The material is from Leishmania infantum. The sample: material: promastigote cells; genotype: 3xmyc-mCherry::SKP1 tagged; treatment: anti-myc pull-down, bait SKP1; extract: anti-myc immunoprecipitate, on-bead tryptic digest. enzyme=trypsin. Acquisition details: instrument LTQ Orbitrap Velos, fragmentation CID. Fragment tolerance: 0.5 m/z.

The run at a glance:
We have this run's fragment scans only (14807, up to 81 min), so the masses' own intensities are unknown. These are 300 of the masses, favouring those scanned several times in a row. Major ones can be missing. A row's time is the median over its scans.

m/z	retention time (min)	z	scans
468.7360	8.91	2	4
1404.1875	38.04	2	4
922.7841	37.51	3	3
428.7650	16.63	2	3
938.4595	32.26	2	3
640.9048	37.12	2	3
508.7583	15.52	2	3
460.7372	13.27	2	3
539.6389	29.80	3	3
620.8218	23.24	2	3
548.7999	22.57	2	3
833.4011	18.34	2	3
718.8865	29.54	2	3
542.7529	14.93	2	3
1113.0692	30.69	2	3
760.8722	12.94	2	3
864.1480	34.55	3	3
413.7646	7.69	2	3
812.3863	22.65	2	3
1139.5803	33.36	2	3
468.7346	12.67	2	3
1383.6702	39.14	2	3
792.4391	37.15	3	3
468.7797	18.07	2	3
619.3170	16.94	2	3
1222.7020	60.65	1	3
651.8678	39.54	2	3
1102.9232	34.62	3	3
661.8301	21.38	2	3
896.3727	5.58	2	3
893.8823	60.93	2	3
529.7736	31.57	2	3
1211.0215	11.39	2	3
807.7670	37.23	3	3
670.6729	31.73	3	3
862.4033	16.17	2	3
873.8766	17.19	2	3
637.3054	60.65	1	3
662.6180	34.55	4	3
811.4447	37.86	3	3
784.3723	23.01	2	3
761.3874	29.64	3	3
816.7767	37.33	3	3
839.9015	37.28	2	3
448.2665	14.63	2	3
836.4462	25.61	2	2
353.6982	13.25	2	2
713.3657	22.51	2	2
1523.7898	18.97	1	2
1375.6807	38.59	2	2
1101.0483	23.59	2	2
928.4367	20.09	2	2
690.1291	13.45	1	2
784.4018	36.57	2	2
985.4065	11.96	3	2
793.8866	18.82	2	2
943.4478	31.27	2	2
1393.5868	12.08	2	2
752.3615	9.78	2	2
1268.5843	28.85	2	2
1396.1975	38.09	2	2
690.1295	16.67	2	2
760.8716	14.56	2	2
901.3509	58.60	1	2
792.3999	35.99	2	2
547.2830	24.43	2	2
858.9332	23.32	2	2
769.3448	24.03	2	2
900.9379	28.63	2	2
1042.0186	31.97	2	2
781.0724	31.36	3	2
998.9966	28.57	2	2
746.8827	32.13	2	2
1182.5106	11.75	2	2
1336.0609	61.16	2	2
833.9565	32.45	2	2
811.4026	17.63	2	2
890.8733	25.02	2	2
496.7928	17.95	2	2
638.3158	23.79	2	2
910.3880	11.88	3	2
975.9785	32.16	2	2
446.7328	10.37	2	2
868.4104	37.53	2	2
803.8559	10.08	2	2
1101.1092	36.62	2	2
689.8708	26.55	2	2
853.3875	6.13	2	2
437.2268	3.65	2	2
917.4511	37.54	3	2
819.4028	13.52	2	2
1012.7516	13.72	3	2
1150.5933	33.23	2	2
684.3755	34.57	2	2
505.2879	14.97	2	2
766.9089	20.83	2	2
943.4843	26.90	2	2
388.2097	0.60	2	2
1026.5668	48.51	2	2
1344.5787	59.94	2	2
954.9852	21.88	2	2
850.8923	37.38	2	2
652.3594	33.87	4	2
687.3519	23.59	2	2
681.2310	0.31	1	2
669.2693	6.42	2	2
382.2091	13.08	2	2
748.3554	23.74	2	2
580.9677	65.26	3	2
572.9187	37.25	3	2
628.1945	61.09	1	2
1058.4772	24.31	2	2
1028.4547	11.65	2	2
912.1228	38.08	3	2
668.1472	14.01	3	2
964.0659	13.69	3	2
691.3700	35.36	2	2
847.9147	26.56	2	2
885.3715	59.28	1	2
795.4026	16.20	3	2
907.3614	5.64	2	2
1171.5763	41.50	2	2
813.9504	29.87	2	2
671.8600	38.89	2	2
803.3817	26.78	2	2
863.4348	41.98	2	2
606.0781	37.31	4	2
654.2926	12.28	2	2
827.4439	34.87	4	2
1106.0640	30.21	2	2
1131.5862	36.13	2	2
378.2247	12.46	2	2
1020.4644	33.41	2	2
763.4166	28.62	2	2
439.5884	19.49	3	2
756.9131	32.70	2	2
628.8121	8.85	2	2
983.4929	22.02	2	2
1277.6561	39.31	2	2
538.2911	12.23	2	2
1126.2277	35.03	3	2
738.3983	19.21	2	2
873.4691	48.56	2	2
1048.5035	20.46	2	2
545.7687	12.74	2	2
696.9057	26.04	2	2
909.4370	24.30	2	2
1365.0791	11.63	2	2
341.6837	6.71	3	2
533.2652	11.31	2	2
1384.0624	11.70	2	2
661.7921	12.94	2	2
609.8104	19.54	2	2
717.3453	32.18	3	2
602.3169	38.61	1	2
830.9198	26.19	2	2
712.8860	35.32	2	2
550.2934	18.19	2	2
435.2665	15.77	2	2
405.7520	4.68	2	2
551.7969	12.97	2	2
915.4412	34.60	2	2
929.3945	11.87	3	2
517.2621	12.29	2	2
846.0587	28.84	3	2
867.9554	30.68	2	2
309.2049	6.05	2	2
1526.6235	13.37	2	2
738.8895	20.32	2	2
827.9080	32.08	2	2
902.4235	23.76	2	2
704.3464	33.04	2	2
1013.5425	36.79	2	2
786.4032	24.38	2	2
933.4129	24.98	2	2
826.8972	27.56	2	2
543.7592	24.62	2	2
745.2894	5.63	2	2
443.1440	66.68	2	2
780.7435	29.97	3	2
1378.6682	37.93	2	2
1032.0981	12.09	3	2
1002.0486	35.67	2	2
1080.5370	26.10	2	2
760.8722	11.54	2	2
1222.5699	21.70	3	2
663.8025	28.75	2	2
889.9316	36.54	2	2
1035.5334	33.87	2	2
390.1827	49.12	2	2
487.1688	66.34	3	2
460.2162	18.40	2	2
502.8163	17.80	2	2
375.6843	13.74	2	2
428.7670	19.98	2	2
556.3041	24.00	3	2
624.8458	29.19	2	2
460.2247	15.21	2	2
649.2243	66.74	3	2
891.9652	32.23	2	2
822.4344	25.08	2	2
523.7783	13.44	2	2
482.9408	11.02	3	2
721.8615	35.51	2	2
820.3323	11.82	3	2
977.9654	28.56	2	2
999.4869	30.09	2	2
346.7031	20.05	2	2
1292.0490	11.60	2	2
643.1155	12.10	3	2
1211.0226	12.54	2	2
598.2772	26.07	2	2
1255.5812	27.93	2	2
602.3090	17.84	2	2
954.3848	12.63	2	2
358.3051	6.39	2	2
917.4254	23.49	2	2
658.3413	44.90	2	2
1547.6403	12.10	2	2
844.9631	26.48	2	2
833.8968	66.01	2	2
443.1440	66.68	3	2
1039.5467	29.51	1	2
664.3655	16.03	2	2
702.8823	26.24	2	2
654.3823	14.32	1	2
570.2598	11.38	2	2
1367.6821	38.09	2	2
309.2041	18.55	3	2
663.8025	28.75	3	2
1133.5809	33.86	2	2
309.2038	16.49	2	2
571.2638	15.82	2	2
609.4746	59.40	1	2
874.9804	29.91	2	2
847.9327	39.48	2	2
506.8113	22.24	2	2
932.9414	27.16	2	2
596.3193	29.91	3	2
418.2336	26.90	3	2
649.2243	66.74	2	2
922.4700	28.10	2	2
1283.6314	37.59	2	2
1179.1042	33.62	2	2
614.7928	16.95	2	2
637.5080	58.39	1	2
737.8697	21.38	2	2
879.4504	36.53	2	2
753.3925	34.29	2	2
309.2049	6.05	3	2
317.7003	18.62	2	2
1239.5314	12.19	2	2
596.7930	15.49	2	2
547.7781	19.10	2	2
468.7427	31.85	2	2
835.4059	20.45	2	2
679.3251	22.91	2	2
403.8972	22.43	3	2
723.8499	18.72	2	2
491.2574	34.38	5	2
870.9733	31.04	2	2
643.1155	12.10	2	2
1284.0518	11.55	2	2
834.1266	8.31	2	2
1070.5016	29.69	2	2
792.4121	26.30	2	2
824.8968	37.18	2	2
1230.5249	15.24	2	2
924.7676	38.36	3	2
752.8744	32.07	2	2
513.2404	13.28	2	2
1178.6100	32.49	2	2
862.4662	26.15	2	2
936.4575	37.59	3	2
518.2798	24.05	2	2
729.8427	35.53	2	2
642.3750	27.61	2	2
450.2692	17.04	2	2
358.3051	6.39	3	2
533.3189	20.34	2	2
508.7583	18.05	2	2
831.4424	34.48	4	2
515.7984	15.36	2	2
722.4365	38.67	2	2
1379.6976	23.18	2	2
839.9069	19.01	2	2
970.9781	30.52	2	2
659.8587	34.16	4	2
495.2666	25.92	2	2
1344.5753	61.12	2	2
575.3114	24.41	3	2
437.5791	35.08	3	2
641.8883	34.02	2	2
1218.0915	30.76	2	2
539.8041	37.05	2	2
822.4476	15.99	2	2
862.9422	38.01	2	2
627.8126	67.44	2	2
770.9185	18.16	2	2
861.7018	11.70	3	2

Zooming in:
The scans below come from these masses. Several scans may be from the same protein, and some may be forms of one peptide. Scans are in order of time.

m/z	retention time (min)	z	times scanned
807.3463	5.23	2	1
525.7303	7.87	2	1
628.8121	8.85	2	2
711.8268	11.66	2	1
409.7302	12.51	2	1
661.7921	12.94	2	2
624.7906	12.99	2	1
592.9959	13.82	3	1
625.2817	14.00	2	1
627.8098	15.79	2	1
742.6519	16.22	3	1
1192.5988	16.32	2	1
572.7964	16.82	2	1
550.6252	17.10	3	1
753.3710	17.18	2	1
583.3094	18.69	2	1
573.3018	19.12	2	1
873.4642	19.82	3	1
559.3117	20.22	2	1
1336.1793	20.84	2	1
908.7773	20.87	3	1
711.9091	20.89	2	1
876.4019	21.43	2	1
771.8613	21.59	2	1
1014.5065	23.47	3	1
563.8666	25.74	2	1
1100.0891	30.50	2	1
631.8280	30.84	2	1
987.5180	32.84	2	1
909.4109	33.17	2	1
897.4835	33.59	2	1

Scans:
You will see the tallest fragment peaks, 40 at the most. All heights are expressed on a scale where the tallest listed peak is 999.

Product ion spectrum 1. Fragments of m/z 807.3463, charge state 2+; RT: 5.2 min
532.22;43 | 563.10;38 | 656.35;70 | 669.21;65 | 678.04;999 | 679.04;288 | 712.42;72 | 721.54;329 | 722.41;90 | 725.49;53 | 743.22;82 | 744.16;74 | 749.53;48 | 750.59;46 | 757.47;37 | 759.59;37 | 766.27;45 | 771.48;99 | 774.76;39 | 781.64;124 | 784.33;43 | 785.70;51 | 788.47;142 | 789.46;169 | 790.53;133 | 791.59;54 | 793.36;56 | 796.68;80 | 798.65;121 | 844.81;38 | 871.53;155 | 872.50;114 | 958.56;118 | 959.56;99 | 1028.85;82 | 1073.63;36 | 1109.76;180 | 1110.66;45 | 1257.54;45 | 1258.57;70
Peptide call: GDSPPSDSPQNNQDR
Probability correct: 0.99
Also possible: none
Fragment matches:
| m/z | ion |
|---|---|
| 532.22 | y4 |
| 656.35 | b7 |
| 678.04 | y12++ |
| 721.54 | y13++ |
| 725.49 | b8-H2O |
| 743.22 | b8 |
| 757.47 | y6-NH3 |
| 798.65 | prec-H2O++ |
| 871.53 | y7 |
| 958.56 | y8 |
| 1073.63 | y9 |
| 1257.54 | y11 |

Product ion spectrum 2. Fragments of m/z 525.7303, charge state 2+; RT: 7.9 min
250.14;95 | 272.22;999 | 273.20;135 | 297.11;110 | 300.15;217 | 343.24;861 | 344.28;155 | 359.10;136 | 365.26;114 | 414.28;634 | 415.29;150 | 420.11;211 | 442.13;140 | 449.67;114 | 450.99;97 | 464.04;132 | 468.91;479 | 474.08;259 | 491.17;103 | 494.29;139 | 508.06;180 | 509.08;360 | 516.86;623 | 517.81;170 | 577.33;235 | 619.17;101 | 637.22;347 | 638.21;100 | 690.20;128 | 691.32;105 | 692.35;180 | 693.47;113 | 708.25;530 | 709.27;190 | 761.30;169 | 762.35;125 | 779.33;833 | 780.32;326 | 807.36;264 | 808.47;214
Peptide call: GGEDDYAAPR
Probability correct: 0.99
Also possible: none
Fragment matches:
| m/z | ion |
|---|---|
| 272.22 | y2 |
| 343.24 | y3 |
| 359.10 | b4 |
| 414.28 | y4 |
| 415.29 | y4 13C |
| 468.91 | y8++ |
| 474.08 | b5 |
| 516.86 | prec-H2O++ |
| 577.33 | y5 |
| 619.17 | b6-H2O |
| 637.22 | b6 |
| 638.21 | b6 13C |
| 690.20 | b7-H2O |
| 692.35 | y6 |
| 708.25 | b7 |
| 709.27 | b7 13C |
| 761.30 | b8-H2O |
| 779.33 | b8 |
| 780.32 | b8 13C |
| 807.36 | y7 |

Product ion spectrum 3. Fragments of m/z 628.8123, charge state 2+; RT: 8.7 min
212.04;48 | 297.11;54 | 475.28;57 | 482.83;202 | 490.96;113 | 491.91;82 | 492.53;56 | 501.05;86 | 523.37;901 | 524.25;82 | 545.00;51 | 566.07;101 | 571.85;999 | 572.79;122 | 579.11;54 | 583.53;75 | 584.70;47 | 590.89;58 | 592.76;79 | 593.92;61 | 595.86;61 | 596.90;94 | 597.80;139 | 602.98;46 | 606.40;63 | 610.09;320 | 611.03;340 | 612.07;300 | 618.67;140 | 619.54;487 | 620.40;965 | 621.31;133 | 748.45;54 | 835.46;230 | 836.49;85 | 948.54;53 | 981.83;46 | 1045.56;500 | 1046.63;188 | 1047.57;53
Peptide call: NPPISEGSAGAEK
Probability correct: 0.99
Also possible: none
Fragment matches:
| m/z | ion |
|---|---|
| 212.04 | b2 |
| 475.28 | y5 |
| 492.53 | b5-NH3 |
| 523.37 | y11++ |
| 571.85 | y12++ |
| 619.54 | y7 |
| 748.45 | y8 |
| 835.46 | y9 |
| 948.54 | y10 |
| 1045.56 | y11 |
| 1046.63 | y11 13C |

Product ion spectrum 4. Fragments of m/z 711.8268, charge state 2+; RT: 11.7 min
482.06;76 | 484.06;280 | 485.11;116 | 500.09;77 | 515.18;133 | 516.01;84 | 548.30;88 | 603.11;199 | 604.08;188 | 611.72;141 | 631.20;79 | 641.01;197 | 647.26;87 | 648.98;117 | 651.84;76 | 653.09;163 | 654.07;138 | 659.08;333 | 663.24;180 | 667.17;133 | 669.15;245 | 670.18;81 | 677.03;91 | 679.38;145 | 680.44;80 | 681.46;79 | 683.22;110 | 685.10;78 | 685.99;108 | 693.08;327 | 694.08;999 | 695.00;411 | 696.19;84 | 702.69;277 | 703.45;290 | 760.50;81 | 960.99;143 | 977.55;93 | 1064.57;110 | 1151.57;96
Peptide call: SLASSSNLDNSGDR
Probability correct: 0.99
Also possible: none
Fragment matches:
| m/z | ion |
|---|---|
| 515.18 | b6-H2O |
| 548.30 | y5 |
| 647.26 | b7 |
| 663.24 | y6 |
| 702.69 | prec-H2O++ |
| 760.50 | b8 |
| 977.55 | y9 |
| 1064.57 | y10 |
| 1151.57 | y11 |

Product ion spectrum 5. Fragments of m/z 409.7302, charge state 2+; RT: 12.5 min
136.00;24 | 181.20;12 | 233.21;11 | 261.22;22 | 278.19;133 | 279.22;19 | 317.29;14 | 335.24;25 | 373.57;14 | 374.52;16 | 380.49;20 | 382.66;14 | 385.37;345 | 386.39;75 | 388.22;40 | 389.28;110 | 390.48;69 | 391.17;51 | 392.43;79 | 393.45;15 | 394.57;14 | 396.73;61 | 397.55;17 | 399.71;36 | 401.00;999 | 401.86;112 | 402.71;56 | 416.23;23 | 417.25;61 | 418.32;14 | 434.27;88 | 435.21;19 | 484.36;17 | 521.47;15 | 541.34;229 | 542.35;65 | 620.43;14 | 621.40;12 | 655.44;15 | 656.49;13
Peptide call: YNGVPIR
Probability correct: 0.95
Also possible: none
Fragment matches:
| m/z | ion |
|---|---|
| 261.22 | b2-NH3 |
| 278.19 | b2 |
| 335.24 | b3 |
| 385.37 | y3 |
| 386.39 | y3 13C |
| 401.00 | prec-H2O++ |
| 416.23 | b4-H2O |
| 417.25 | b4-NH3 |
| 418.32 | b4-NH3 13C |
| 434.27 | b4 |
| 435.21 | b4 13C |
| 541.34 | y5 |
| 542.35 | y5 13C |

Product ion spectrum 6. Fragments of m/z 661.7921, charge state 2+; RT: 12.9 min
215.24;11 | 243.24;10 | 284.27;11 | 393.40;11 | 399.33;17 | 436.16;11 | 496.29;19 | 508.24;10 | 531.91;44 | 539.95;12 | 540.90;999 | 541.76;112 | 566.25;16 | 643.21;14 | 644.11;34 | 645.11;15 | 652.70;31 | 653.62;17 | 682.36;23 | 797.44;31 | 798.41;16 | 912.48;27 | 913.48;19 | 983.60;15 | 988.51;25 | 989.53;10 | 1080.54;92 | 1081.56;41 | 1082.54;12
Peptide call: ELPADDGEGYEK
Probability correct: 0.99
Also possible: none
Fragment matches:
| m/z | ion |
|---|---|
| 215.24 | a2 |
| 243.24 | b2 |
| 496.29 | y4 |
| 531.91 | y10-H2O++ |
| 540.90 | y10++ |
| 652.70 | prec-H2O++ |
| 682.36 | y6 |
| 797.44 | y7 |
| 798.41 | y7 13C |
| 912.48 | y8 |
| 913.48 | y8 13C |
| 1080.54 | y10 |
| 1081.56 | y10 13C |

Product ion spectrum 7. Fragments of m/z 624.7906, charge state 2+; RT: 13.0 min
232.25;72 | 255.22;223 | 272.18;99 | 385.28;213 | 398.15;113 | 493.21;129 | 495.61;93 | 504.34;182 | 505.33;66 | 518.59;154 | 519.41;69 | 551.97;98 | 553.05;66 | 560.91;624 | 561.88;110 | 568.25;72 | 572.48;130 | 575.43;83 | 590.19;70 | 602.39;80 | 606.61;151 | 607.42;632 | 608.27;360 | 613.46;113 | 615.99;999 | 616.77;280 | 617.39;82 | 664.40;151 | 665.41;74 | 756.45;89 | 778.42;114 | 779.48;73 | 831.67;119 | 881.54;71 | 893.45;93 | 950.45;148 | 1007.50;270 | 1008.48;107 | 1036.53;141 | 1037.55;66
Peptide call: GALGGDNGNGGFGR
Probability correct: 0.99
Also possible: none
Fragment matches:
| m/z | ion |
|---|---|
| 232.25 | y2 |
| 493.21 | y5 |
| 504.34 | y11++ |
| 551.97 | y12-H2O++ |
| 560.91 | y12++ |
| 568.25 | b7-NH3 |
| 590.19 | y6-NH3 |
| 607.42 | y6 |
| 615.99 | prec-H2O++ |
| 664.40 | y7 |
| 665.41 | y7 13C |
| 756.45 | b9 |
| 778.42 | y8 |
| 779.48 | y8 13C |
| 893.45 | y9 |
| 950.45 | y10 |
| 1007.50 | y11 |
| 1008.48 | y11 13C |

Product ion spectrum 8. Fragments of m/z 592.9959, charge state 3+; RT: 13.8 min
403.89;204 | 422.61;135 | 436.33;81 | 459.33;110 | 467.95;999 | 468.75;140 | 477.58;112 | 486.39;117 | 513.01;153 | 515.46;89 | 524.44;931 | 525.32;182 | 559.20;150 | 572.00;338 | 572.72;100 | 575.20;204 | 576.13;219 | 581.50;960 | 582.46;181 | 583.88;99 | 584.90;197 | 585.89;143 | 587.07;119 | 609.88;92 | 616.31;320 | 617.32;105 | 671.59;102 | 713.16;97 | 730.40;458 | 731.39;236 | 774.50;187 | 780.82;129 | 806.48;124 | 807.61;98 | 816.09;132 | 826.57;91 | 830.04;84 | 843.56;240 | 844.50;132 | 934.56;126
Peptide call: KAHVQEIQINGGNVAAK
Probability correct: 0.99
Also possible: none
Fragment matches:
| m/z | ion |
|---|---|
| 403.89 | b7++ |
| 436.33 | b4 |
| 467.95 | b8++ |
| 486.39 | y10++ |
| 515.46 | b9-H2O++ |
| 524.44 | b9++ |
| 559.20 | y6 |
| 581.50 | b10++ |
| 609.88 | b11++ |
| 616.31 | y7 |
| 617.32 | y7 13C |
| 671.59 | y13++ |
| 730.40 | y8 |
| 731.39 | y8 13C |
| 806.48 | b7 |
| 816.09 | b16++ or y16-H2O++ |
| 843.56 | y9 |
| 844.50 | y9 13C |
| 934.56 | b8 |

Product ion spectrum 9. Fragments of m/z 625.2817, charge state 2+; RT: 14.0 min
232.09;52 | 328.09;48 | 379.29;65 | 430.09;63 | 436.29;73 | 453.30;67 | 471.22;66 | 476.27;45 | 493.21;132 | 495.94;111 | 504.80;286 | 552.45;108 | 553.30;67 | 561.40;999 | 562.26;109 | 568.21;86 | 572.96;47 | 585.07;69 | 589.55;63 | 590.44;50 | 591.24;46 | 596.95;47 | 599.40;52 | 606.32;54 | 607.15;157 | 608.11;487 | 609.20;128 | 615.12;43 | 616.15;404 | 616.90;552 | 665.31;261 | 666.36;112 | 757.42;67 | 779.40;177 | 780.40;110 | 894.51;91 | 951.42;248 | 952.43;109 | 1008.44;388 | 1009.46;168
Against scan 7, the neutral mass is about 0.98 Da heavier. Shared peaks include scan 7's y2, y5, y11++ and y12++.
Peptide call: GALGGDNGN(deam)GGFGR
Probability correct: 0.95
Also possible: none
Fragment matches:
| m/z | ion |
|---|---|
| 232.09 | y2 |
| 328.09 | a5 |
| 379.29 | y3 |
| 436.29 | y4 |
| 453.30 | b6-H2O |
| 471.22 | b6 |
| 493.21 | y5 |
| 495.94 | y11-H2O++ |
| 504.80 | y11++ |
| 552.45 | y12-H2O++ |
| 561.40 | y12++ |
| 568.21 | b7-NH3 |
| 596.95 | y13++ |
| 608.11 | y6 |
| 609.20 | y6 13C |
| 616.15 | prec-H2O++ |
| 665.31 | y7 |
| 666.36 | y7 13C |
| 757.42 | b9 |
| 779.40 | y8 |
| 780.40 | y8 13C |
| 894.51 | y9 |
| 951.42 | y10 |
| 952.43 | y10 13C |
| 1008.44 | y11 |
| 1009.46 | y11 13C |

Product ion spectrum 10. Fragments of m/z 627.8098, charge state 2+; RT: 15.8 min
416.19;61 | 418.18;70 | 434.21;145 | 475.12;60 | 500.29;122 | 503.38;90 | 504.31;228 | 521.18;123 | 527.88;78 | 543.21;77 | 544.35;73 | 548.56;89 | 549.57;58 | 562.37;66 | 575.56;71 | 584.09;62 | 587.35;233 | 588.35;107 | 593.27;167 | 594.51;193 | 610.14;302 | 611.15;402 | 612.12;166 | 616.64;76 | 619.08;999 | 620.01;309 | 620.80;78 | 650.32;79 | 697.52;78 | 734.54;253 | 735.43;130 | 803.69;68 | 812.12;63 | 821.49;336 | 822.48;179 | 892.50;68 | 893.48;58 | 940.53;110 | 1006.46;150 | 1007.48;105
Peptide call: FTNASFSPNAAK
Probability correct: 0.99
Also possible: none
Fragment matches:
| m/z | ion |
|---|---|
| 416.19 | b4-H2O |
| 434.21 | b4 |
| 500.29 | y5 |
| 503.38 | b5-H2O |
| 504.31 | b5-NH3 |
| 521.18 | b5 |
| 587.35 | y6 |
| 588.35 | y6 13C |
| 619.08 | prec-H2O++ |
| 650.32 | b6-H2O |
| 734.54 | y7 |
| 735.43 | y7 13C |
| 821.49 | y8 |
| 822.48 | y8 13C |
| 892.50 | y9 |
| 1006.46 | y10 |
| 1007.48 | y10 13C |

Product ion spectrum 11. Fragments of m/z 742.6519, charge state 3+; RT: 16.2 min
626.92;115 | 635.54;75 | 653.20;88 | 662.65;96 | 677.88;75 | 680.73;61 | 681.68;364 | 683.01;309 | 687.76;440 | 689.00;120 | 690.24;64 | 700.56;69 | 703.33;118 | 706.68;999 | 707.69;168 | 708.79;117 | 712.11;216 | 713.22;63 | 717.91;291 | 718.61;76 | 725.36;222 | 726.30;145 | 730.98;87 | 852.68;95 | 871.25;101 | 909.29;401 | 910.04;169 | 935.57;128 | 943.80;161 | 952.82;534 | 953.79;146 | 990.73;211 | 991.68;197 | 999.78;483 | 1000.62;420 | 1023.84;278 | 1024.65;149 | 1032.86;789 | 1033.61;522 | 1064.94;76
Peptide call: VEEEGQHITNDAENHISC(cam)SG
Probability correct: 0.90
Also possible: none
Fragment matches:
| m/z | ion |
|---|---|
| 626.92 | b11++ |
| 635.54 | b17+++ |
| 653.20 | y12++ or b12-H2O++ |
| 662.65 | b12++ |
| 717.91 | b13-H2O++ or b19+++ |
| 852.68 | b15++ |
| 909.29 | b16++ |
| 952.82 | b17++ |
| 999.78 | y18++ |
| 1032.86 | b18++ |

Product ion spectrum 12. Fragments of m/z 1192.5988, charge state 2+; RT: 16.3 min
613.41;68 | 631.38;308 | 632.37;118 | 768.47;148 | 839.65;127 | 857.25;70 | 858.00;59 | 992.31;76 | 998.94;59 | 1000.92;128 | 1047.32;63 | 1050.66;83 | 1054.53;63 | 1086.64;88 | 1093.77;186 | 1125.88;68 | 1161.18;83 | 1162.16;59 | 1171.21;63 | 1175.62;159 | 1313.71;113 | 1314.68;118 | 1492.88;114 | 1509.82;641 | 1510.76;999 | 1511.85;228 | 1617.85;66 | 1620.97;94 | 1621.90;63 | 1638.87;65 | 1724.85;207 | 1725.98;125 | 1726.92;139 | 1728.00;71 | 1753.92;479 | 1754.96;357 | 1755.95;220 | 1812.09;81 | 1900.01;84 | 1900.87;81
Peptide call: VVSVTSSSQPVTC(cam)NVAHPATNTK
Probability correct: 0.90
Also possible: none
Fragment matches:
| m/z | ion |
|---|---|
| 613.41 | y6-H2O |
| 631.38 | y6 |
| 768.47 | y7 |
| 839.65 | y8 |
| 1000.92 | y19++ |
| 1054.53 | b11-NH3 |
| 1093.77 | y21++ |
| 1313.71 | y12 |
| 1314.68 | b13-H2O |
| 1509.82 | y14 |
| 1724.85 | y16 |
| 1725.98 | y16 13C |
| 1753.92 | b17 |
| 1754.96 | b17 13C |
| 1812.09 | y17 |

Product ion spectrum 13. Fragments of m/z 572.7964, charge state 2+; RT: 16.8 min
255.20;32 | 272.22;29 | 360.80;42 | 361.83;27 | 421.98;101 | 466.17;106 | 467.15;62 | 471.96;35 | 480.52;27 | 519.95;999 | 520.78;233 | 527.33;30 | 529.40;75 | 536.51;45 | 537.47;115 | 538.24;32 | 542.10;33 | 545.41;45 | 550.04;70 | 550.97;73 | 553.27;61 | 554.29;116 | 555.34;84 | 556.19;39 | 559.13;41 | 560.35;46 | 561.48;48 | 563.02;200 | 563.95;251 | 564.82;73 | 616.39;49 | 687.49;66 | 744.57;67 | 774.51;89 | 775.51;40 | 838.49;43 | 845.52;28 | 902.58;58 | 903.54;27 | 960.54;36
Peptide call: SPDASAAADIVK
Probability correct: 0.99
Also possible: none
Fragment matches:
| m/z | ion |
|---|---|
| 272.22 | a3 |
| 527.33 | y5-H2O |
| 545.41 | y5 |
| 563.95 | prec-H2O++ |
| 616.39 | y6 |
| 687.49 | y7 |
| 774.51 | y8 |
| 775.51 | y8 13C |
| 845.52 | y9 |
| 960.54 | y10 |

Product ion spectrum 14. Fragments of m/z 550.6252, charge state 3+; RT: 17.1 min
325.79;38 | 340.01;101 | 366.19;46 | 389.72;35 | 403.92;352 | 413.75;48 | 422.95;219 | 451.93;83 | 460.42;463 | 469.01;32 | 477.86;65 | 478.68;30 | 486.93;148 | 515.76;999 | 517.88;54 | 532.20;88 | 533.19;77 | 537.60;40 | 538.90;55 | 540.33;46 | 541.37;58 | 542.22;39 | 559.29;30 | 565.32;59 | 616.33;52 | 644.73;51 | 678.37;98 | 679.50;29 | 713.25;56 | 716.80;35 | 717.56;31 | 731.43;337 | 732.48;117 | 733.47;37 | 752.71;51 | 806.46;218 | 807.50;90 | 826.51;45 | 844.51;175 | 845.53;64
Against scan 8, this peptide measures about 127.11 Da lighter. The peaks in common include scan 8's y6 and y7. Moved by the same mass, divided by the ion's charge: that scan's b7++ to 340.01 (b6++ here), b8++ to 403.92 (b7++ here), b9++ to 460.42 (b8++ here), b10++ to 517.88 (b9++ here), y10++ to 422.95 (y9++ here).
Peptide call: AHVQEIQIN(deam)GGNVAAK
Probability correct: 0.99
Also possible: none
Fragment matches:
| m/z | ion |
|---|---|
| 340.01 | b6++ |
| 366.19 | y8++ |
| 403.92 | b7++ |
| 422.95 | y9++ |
| 460.42 | b8++ |
| 486.93 | y10++ |
| 517.88 | b9++ |
| 541.37 | y6-H2O |
| 559.29 | y6 |
| 565.32 | b5 |
| 616.33 | y7 |
| 678.37 | b6 |
| 679.50 | b6 13C |
| 731.43 | y8 |
| 732.48 | y8 13C |
| 806.46 | b7 |
| 807.50 | b7 13C |
| 844.51 | y9 |
| 845.53 | y9 13C |

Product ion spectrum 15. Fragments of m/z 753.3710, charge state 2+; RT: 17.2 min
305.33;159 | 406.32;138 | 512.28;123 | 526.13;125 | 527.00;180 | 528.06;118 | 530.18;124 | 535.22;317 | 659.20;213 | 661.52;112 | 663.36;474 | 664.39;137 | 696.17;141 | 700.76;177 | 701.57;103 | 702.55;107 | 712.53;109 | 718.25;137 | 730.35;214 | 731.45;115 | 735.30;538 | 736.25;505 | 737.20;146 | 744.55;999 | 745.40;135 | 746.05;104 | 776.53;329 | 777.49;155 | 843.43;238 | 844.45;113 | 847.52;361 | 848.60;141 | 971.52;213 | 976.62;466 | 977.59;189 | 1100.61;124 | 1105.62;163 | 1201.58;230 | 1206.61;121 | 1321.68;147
Peptide call: LADTEEALQETSAK
Probability correct: 0.99
Also possible: none
Fragment matches:
| m/z | ion |
|---|---|
| 305.33 | y3 |
| 406.32 | y4 |
| 512.28 | b5-H2O |
| 530.18 | b5 |
| 535.22 | y5 |
| 659.20 | b6 |
| 661.52 | y12++ |
| 663.36 | y6 |
| 664.39 | y6 13C |
| 730.35 | b7 |
| 731.45 | b7 13C |
| 744.55 | prec-H2O++ |
| 776.53 | y7 |
| 777.49 | y7 13C |
| 843.43 | b8 |
| 844.45 | b8 13C |
| 847.52 | y8 |
| 848.60 | y8 13C |
| 971.52 | b9 |
| 976.62 | y9 |
| 977.59 | y9 13C |
| 1100.61 | b10 |
| 1105.62 | y10 |
| 1201.58 | b11 |
| 1206.61 | y11 |
| 1321.68 | y12 |

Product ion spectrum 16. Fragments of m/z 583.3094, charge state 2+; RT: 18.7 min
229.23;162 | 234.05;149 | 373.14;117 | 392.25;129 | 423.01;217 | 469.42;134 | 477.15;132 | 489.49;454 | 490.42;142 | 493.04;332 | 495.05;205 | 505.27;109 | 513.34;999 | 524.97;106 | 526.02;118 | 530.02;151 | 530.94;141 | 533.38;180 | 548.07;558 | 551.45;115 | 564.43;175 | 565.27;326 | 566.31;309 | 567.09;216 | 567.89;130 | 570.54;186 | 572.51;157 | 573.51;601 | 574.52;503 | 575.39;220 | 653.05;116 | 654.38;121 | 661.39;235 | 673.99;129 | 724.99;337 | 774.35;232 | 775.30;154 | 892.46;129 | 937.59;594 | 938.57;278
Peptide call: VEYIQADISK
Probability correct: 0.99
Also possible: none
Fragment matches:
| m/z | ion |
|---|---|
| 229.23 | b2 |
| 234.05 | y2 |
| 392.25 | b3 |
| 469.42 | y8++ |
| 505.27 | b4 |
| 533.38 | y5 |
| 661.39 | y6 |
| 774.35 | y7 |
| 937.59 | y8 |
| 938.57 | y8 13C |

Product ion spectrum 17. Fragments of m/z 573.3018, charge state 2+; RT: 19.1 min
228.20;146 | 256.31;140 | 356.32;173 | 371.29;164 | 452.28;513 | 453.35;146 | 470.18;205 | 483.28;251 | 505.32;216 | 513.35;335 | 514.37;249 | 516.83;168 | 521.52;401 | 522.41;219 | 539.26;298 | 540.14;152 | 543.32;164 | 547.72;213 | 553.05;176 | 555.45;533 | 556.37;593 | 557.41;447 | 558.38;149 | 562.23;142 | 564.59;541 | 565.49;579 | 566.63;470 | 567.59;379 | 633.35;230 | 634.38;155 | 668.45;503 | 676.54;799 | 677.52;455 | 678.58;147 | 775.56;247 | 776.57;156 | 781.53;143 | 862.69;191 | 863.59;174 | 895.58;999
Peptide call: DPASVYPGIAR
Probability correct: 0.90
Also possible: none
Fragment matches:
| m/z | ion |
|---|---|
| 228.20 | y2-H2O |
| 256.31 | a3 |
| 371.29 | b4 |
| 452.28 | b5-H2O |
| 453.35 | b5-H2O 13C |
| 470.18 | b5 |
| 513.35 | y5 |
| 564.59 | prec-H2O++ |
| 633.35 | b6 |
| 676.54 | y6 |
| 677.52 | y6 13C |
| 775.56 | y7 |
| 776.57 | y7 13C |
| 862.69 | y8 |

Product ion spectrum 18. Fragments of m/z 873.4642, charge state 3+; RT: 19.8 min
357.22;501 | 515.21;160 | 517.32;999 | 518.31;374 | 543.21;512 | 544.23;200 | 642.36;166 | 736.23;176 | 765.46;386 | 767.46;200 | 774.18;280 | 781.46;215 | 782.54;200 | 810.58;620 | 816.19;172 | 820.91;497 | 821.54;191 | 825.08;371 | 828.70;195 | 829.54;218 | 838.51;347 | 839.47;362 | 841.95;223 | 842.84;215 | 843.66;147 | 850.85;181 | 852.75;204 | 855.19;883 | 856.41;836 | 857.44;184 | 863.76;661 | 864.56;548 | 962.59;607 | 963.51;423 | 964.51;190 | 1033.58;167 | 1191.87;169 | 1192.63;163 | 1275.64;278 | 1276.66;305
Peptide call: no reliable match

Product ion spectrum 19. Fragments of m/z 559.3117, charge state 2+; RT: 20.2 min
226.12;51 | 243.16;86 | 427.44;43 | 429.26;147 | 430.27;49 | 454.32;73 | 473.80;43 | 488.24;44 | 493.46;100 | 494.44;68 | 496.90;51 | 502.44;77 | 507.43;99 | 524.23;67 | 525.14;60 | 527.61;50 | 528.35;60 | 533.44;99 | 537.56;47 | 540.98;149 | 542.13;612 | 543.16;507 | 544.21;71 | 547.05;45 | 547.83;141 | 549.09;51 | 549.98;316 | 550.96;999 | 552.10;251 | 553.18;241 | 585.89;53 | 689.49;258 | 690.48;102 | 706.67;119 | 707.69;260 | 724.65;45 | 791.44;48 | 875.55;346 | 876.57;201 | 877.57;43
Peptide call: NQWFGPLKK
Probability correct: 0.95
Also possible: none
Fragment matches:
| m/z | ion |
|---|---|
| 226.12 | b2-NH3 |
| 243.16 | b2 |
| 429.26 | b3 |
| 430.27 | b3 13C |
| 502.44 | y8++ |
| 549.98 | prec-H2O++ |
| 689.49 | y6 |
| 690.48 | y6 13C |
| 875.55 | y7 |
| 876.57 | y7 13C |

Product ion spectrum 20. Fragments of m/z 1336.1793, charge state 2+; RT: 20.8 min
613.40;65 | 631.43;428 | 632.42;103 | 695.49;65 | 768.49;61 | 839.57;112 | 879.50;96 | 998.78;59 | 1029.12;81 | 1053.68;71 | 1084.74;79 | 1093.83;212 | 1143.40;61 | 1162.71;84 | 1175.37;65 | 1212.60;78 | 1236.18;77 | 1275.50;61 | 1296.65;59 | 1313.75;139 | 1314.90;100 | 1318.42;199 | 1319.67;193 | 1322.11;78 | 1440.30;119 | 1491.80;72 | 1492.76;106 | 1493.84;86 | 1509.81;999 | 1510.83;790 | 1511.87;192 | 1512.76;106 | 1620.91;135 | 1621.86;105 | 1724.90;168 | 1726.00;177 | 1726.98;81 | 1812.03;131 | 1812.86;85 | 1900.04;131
Compared with scan 12, the neutral mass is about 287.16 Da heavier. Recurring here: scan 12's y6, y7, y8, y12, y14, y16, y17 and y21++.
Peptide call: LSSVVSVTSSSQPVTC(cam)NVAHPATNTK
Probability correct: 0.90
Also possible: none
Fragment matches:
| m/z | ion |
|---|---|
| 613.40 | y6-H2O |
| 631.43 | y6 |
| 632.42 | y6 13C |
| 768.49 | y7 |
| 839.57 | y8 |
| 1084.74 | y21-H2O++ |
| 1093.83 | y21++ |
| 1143.40 | y22++ |
| 1162.71 | b12 |
| 1212.60 | y11 |
| 1236.18 | y24++ |
| 1296.65 | y12-NH3 |
| 1313.75 | y12 |
| 1314.90 | y12 13C |
| 1491.80 | y14-H2O |
| 1492.76 | y14-NH3 |
| 1493.84 | y14-NH3 13C |
| 1509.81 | y14 |
| 1510.83 | y14 13C |
| 1620.91 | y15-NH3 |
| 1621.86 | y15-NH3 13C |
| 1724.90 | y16 |
| 1726.00 | y16 13C |
| 1812.03 | y17 |
| 1812.86 | y17 13C |

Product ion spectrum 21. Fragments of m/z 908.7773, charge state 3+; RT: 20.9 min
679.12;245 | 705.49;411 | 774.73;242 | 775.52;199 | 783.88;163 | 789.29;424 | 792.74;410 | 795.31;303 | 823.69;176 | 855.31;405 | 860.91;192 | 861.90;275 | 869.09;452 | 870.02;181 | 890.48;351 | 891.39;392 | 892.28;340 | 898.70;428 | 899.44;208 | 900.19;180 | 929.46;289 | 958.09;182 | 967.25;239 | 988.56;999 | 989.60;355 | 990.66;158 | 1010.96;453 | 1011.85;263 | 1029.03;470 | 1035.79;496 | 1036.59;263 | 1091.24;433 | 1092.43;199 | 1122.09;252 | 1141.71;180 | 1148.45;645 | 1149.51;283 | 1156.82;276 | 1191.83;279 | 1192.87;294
Peptide call: AASIALQHHPDINAHC(cam)PADC(cam)SALVR
Probability correct: 0.90
Also possible: none
Fragment matches:
| m/z | ion |
|---|---|
| 679.12 | y12++ |
| 705.49 | y6 |
| 789.29 | b15++ |
| 792.74 | y14++ |
| 869.09 | b16++ |
| 891.39 | y8 |
| 898.70 | y16++ |
| 929.46 | b9 |
| 967.25 | y17++ |
| 988.56 | y9 |
| 989.60 | y9 13C |
| 1010.96 | b19++ |
| 1035.79 | y18++ |
| 1141.71 | b11 |
| 1148.45 | y10 |
| 1149.51 | y10 13C |
| 1191.83 | y21++ |

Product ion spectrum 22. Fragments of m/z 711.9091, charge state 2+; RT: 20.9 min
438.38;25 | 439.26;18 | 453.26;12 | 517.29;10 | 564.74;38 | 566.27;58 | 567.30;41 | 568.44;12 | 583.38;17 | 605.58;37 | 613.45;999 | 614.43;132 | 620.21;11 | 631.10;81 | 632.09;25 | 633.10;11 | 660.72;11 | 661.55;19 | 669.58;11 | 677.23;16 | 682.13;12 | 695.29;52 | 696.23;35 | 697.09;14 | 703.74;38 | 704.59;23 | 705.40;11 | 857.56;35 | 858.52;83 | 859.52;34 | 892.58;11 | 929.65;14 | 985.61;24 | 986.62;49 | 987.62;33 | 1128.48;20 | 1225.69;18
Peptide call: not identified

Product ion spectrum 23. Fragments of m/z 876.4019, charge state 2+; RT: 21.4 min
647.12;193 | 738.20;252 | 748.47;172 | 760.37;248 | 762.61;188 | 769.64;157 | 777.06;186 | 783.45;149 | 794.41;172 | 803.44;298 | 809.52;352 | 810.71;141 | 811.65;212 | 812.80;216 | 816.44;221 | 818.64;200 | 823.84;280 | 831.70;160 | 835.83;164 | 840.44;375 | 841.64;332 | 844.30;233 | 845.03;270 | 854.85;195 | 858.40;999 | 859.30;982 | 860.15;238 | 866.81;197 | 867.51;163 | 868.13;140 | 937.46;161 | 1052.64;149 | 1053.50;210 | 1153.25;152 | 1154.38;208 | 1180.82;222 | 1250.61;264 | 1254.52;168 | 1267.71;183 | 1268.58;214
Peptide call: EGPSLNTDGAAESEFAR isolated at M+1
Probability correct: 0.70
Also possible: EGPSLN(deam)TDGAAESEFAR (0.20)
The extra dalton could be deamidation or an isotope peak.
Fragment matches for the first candidate:
| m/z | ion |
|---|---|
| 738.20 | y6 |
| 809.52 | y7 |
| 810.71 | y7 13C |
| 811.65 | y16++ |
| 866.81 | prec-H2O++ |
| 937.46 | y9 |
| 1052.64 | y10 |
| 1267.71 | y12 |

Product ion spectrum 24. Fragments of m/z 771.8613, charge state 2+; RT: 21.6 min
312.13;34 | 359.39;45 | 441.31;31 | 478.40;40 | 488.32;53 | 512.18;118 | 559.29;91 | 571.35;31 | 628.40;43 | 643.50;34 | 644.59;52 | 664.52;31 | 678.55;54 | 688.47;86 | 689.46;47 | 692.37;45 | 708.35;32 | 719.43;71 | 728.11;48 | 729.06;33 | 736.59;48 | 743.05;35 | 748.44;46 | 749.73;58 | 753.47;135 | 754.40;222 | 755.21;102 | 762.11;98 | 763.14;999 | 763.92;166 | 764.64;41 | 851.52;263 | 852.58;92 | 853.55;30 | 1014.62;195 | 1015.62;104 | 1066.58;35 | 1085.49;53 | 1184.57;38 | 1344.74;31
Peptide call: QAEEAYYEAEIAR
Probability correct: 0.99
Also possible: none
Fragment matches:
| m/z | ion |
|---|---|
| 312.13 | b3-NH3 |
| 359.39 | y3 |
| 441.31 | b4-NH3 |
| 488.32 | y4 |
| 512.18 | b5-NH3 |
| 559.29 | y5 |
| 688.47 | y6 |
| 689.46 | y6 13C |
| 692.37 | b6 |
| 763.14 | prec-H2O++ |
| 851.52 | y7 |
| 852.58 | y7 13C |
| 1014.62 | y8 |
| 1015.62 | y8 13C |
| 1085.49 | y9 |
| 1184.57 | b10 |

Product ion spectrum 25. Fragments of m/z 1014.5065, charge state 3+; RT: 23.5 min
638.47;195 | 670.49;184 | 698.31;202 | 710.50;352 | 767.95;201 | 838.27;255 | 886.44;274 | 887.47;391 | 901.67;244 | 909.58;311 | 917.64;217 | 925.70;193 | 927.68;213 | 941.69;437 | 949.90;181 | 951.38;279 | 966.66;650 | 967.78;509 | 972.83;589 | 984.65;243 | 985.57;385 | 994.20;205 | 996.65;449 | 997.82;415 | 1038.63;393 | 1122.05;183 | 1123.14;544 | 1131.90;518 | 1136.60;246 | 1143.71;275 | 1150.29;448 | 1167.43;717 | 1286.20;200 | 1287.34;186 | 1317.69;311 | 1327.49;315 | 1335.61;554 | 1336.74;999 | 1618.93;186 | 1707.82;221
Peptide call: ANEGESSASGTVEKPFDGVAAAGGAAPAAVPQK
Probability correct: 0.60
Also possible: none
Fragment matches:
| m/z | ion |
|---|---|
| 710.50 | y7 |
| 909.58 | y10 |
| 966.66 | y11 |
| 994.20 | b21-H2O++ |
| 1038.63 | b22++ |
| 1122.05 | b25-H2O++ |
| 1286.20 | b29++ |

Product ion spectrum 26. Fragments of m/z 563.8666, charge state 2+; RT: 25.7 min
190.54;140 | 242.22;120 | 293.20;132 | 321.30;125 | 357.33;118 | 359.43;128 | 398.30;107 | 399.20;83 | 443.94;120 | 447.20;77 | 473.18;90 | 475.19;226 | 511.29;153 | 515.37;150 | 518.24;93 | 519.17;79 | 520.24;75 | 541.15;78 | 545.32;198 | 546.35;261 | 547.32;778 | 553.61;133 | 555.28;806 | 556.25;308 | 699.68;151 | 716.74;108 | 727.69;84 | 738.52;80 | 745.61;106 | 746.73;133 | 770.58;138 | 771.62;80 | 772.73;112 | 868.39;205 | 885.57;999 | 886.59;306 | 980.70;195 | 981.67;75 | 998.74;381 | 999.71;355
Peptide call: KIDAALIAAIK
Probability correct: 0.99
Also possible: none
Fragment matches:
| m/z | ion |
|---|---|
| 242.22 | b2 |
| 357.33 | b3 |
| 515.37 | y5 |
| 555.28 | prec-H2O++ |
| 699.68 | y7 |
| 770.58 | y8 |
| 771.62 | y8 13C |
| 885.57 | y9 |
| 886.59 | y9 13C |
| 980.70 | b10 |
| 998.74 | y10 |

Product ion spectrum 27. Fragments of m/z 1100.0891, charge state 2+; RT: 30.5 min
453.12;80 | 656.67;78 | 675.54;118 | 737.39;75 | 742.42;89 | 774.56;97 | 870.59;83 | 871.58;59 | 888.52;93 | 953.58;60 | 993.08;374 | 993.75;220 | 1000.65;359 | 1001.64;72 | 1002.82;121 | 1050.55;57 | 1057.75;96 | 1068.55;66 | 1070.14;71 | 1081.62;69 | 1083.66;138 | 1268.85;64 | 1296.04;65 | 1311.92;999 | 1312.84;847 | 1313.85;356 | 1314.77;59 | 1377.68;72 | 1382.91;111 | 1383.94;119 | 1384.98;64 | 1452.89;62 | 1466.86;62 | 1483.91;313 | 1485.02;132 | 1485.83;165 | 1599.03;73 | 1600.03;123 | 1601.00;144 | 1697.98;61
Peptide call: VDISSVDTAPITPEVFQRPK
Probability correct: 0.99
Also possible: none
Fragment matches:
| m/z | ion |
|---|---|
| 656.67 | y11++ |
| 675.54 | y5 |
| 742.42 | y13++ |
| 774.56 | y6 |
| 870.59 | b9-H2O |
| 871.58 | b9-H2O 13C |
| 888.52 | b9 |
| 993.08 | y18++ |
| 1000.65 | y8 |
| 1001.64 | y8 13C |
| 1050.55 | y19++ |
| 1081.62 | b11-NH3 |
| 1083.66 | y9-H2O |
| 1268.85 | a13 |
| 1311.92 | y11 |
| 1312.84 | y11 13C |
| 1382.91 | y12 |
| 1383.94 | y12 13C |
| 1466.86 | y13-NH3 |
| 1483.91 | y13 |
| 1485.02 | y13 13C |
| 1599.03 | y14 |
| 1697.98 | y15 |

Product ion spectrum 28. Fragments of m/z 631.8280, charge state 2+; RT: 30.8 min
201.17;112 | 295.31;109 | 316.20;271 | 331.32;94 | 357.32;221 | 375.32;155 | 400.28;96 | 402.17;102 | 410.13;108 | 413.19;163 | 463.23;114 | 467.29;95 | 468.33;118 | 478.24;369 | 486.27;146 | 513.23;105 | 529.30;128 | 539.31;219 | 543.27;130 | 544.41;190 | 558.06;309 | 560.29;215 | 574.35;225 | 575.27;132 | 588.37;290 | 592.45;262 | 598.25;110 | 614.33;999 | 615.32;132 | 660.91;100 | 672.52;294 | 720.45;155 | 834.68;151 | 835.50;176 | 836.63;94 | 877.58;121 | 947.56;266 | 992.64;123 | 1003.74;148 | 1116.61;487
Peptide call: DAELYQWPIK
Probability correct: 0.99
Also possible: none
Fragment matches:
| m/z | ion |
|---|---|
| 316.20 | b3 |
| 357.32 | y3 |
| 543.27 | y4 |
| 574.35 | b5-H2O or y9++ |
| 592.45 | b5 |
| 720.45 | b6 |
| 834.68 | y6 |
| 947.56 | y7 |
| 1116.61 | b9 |

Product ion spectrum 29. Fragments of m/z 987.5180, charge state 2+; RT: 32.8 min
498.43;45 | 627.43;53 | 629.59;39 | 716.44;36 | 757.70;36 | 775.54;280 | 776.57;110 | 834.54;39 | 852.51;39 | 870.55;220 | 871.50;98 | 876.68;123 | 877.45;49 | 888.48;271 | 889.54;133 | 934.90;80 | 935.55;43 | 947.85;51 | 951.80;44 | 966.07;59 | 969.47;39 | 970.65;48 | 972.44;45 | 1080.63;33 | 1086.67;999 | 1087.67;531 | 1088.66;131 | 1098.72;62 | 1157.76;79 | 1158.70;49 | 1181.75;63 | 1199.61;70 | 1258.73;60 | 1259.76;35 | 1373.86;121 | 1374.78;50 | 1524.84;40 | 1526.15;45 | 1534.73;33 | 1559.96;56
Compared with scan 27, the neutral mass is about 225.14 Da lighter. The peaks in common include scan 27's b9. Shifted by that mass: scan 27's y8 to 775.54 (y6 here), y11 to 1086.67 (y9 here), y12 to 1157.76 (y10 here), y13 to 1258.73 (y11 here), y14 to 1373.86 (y12 here).
Peptide call: VDISSVDTAPITPEVFQR
Probability correct: 0.90
Also possible: none
Fragment matches:
| m/z | ion |
|---|---|
| 716.44 | b7 |
| 775.54 | y6 |
| 776.57 | y6 13C |
| 870.55 | b9-H2O |
| 871.50 | b9-H2O 13C |
| 876.68 | y7 |
| 888.48 | b9 |
| 889.54 | b9 13C |
| 1080.63 | b11-H2O |
| 1086.67 | y9 |
| 1087.67 | y9 13C |
| 1098.72 | b11 |
| 1157.76 | y10 |
| 1158.70 | y10 13C |
| 1181.75 | b12-H2O |
| 1199.61 | b12 |
| 1258.73 | y11 |
| 1259.76 | y11 13C |
| 1373.86 | y12 |
| 1374.78 | y12 13C |
| 1524.84 | b15 |
| 1559.96 | y14 |

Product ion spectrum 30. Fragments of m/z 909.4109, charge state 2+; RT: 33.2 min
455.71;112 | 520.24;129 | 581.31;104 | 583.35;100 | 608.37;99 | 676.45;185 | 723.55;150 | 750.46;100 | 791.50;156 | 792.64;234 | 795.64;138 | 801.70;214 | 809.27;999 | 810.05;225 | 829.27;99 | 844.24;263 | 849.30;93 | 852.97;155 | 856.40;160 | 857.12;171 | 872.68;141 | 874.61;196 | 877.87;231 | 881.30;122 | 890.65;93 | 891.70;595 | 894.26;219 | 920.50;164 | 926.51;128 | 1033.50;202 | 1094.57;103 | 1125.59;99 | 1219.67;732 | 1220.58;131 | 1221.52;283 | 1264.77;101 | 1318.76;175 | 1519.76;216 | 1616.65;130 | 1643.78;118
Peptide call: NSPSNVWIEDWEADR
Probability correct: 0.99
Also possible: none
Fragment matches:
| m/z | ion |
|---|---|
| 581.31 | b6-H2O |
| 676.45 | y5 |
| 791.50 | y6 |
| 809.27 | y13++ |
| 920.50 | y7 |
| 1033.50 | y8 |
| 1125.59 | b10-NH3 |
| 1219.67 | y9 |
| 1220.58 | y9 13C |
| 1318.76 | y10 |
| 1519.76 | y12 |
| 1643.78 | b14 |

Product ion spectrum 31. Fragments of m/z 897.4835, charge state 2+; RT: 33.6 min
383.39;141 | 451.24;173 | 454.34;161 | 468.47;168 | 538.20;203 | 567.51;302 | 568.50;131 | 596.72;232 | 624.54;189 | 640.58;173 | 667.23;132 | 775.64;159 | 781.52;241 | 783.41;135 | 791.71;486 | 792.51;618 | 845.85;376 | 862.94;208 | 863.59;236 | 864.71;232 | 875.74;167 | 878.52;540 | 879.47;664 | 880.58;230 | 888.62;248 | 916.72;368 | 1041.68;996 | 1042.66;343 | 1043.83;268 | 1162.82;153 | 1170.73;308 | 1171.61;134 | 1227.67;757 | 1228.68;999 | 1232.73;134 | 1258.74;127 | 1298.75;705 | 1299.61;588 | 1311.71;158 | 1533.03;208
Peptide call: LVLGLAGEYPNEYLSR
Probability correct: 0.90
Also possible: none
Fragment matches:
| m/z | ion |
|---|---|
| 383.39 | b4 |
| 468.47 | a5 |
| 567.51 | b6 |
| 568.50 | b6 13C |
| 624.54 | b7 |
| 781.52 | y6 |
| 791.71 | y14++ |
| 878.52 | y7 |
| 888.62 | prec-H2O++ |
| 916.72 | b9 |
| 1041.68 | y8 |
| 1042.66 | y8 13C |
| 1170.73 | y9 |
| 1171.61 | y9 13C |
| 1227.67 | y10 |
| 1298.75 | y11 |
| 1299.61 | y11 13C |
| 1533.03 | b14 |

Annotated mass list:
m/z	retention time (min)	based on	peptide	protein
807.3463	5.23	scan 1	GDSPPSDSPQNNQDR	Mitochondrial_RNA_binding_protein_1 (A0A6L0XLV2)
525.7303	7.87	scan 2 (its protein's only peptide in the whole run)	GGEDDYAAPR	Hypothetical_protein_-_conserved (A0A6L0XJ62) (rests on one peptide)
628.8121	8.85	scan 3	NPPISEGSAGAEK	Sodium stibogluconate resistance protein, putative (A4I6I2)
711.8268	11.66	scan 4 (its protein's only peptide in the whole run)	SLASSSNLDNSGDR	Exosome-associated_protein_4_-_putative (A0A6L0XUB2) (rests on one peptide)
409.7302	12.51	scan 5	YNGVPIR	60S ribosomal protein L6 (A0A6L0WWK5)
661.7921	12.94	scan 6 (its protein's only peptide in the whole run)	ELPADDGEGYEK	Microtubule-associated_protein_-_putative (A0A6L0WK02) (rests on one peptide)
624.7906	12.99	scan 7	GALGGDNGNGGFGR	Hypothetical_protein (A0A6L0XZH3)
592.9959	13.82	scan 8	KAHVQEIQINGGNVAAK	Ribosomal_protein_L3_-_putative (A0A6L0XSA3)
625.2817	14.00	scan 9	GALGGDNGN(deam)GGFGR	Hypothetical_protein (A0A6L0XZH3)
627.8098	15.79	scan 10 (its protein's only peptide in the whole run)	FTNASFSPNAAK	Mitochondrial_RNA_binding_protein_2 (A0A6L0WJB0) (rests on one peptide)
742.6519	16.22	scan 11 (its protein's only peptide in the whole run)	VEEEGQHITNDAENHISC(cam)SG	Hypothetical_protein_-_conserved (A0A6L0XE70) (rests on one peptide)
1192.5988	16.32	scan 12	VVSVTSSSQPVTC(cam)NVAHPATNTK	-
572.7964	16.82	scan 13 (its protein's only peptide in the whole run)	SPDASAAADIVK	Hypothetical_protein_-_conserved (A0A6L0WIK2) (rests on one peptide)
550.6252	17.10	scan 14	AHVQEIQIN(deam)GGNVAAK	Ribosomal_protein_L3_-_putative (A0A6L0XSA3)
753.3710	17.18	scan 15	LADTEEALQETSAK	Putative kinesin (A4HX43)
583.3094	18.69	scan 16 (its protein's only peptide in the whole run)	VEYIQADISK	Short_chain_dehydrogenase-like_protein (A0A6L0XTL6) (rests on one peptide)
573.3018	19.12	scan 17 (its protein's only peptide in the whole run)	DPASVYPGIAR	very-long-chain (3R)-3-hydroxyacyl-CoA dehydratase (A0A6L0WJZ5) (rests on one peptide)
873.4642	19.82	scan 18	unassigned	-
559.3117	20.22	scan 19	NQWFGPLKK	Ribosomal_protein_L3_-_putative (A0A6L0XSA3)
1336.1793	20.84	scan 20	LSSVVSVTSSSQPVTC(cam)NVAHPATNTK	-
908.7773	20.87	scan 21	AASIALQHHPDINAHC(cam)PADC(cam)SALVR	Dihydrolipoamide acetyltransferase component of pyruvate dehydrogenase complex (A0A6L0WHQ2)
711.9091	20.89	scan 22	unassigned	-
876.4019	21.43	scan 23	EGPSLNTDGAAESEFAR isolated at M+1 (uncertain)	Hypothetical_protein_-_conserved (A0A6L0XCM5)
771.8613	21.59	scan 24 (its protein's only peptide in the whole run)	QAEEAYYEAEIAR	Hypothetical_protein_-_conserved (A0A6L0XNV2) (rests on one peptide)
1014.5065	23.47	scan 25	ANEGESSASGTVEKPFDGVAAAGGAAPAAVPQK (uncertain)	Hypothetical_protein_-_conserved (A0A6L0Y1Z0), if the peptide is right
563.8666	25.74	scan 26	KIDAALIAAIK	60S ribosomal protein L6 (A0A6L0WWK5)
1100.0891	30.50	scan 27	VDISSVDTAPITPEVFQRPK	60S ribosomal protein L6 (A0A6L0WWK5)
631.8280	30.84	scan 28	DAELYQWPIK	Mitochondrial_RNA_binding_protein_-_putative (A0A6L0XE46)
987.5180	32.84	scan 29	VDISSVDTAPITPEVFQR	60S ribosomal protein L6 (A0A6L0WWK5)
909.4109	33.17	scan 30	NSPSNVWIEDWEADR	Mitochondrial_RNA_binding_protein_-_putative (A0A6L0XE46)
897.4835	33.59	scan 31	LVLGLAGEYPNEYLSR	Sodium stibogluconate resistance protein, putative (A4I6I2)

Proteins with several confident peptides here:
- Scans 3 and 31: 2 peptides of Sodium stibogluconate resistance protein, putative (LinJ_31_3400, A4I6I2). These scans cover residues 364-379 and 551-563 of its 660 residues.
- Scans 5, 26, 27 and 29: 4 peptides of 60S ribosomal protein L6 (LINF_150018200, A0A6L0WWK5). These scans cover residues 71-77, 91-110 and 156-166 of its 195 residues.
- Scans 8, 14 and 19: 3 peptides of Ribosomal_protein_L3_-_putative (LINF_320038800, A0A6L0XSA3). These scans cover residues 180-196 and 384-392 of its 419 residues.
- Scans 28 and 30: 2 peptides of Mitochondrial_RNA_binding_protein_-_putative (LINF_230015400, A0A6L0XE46). These scans cover residues 45-59 and 296-305 of its 348 residues.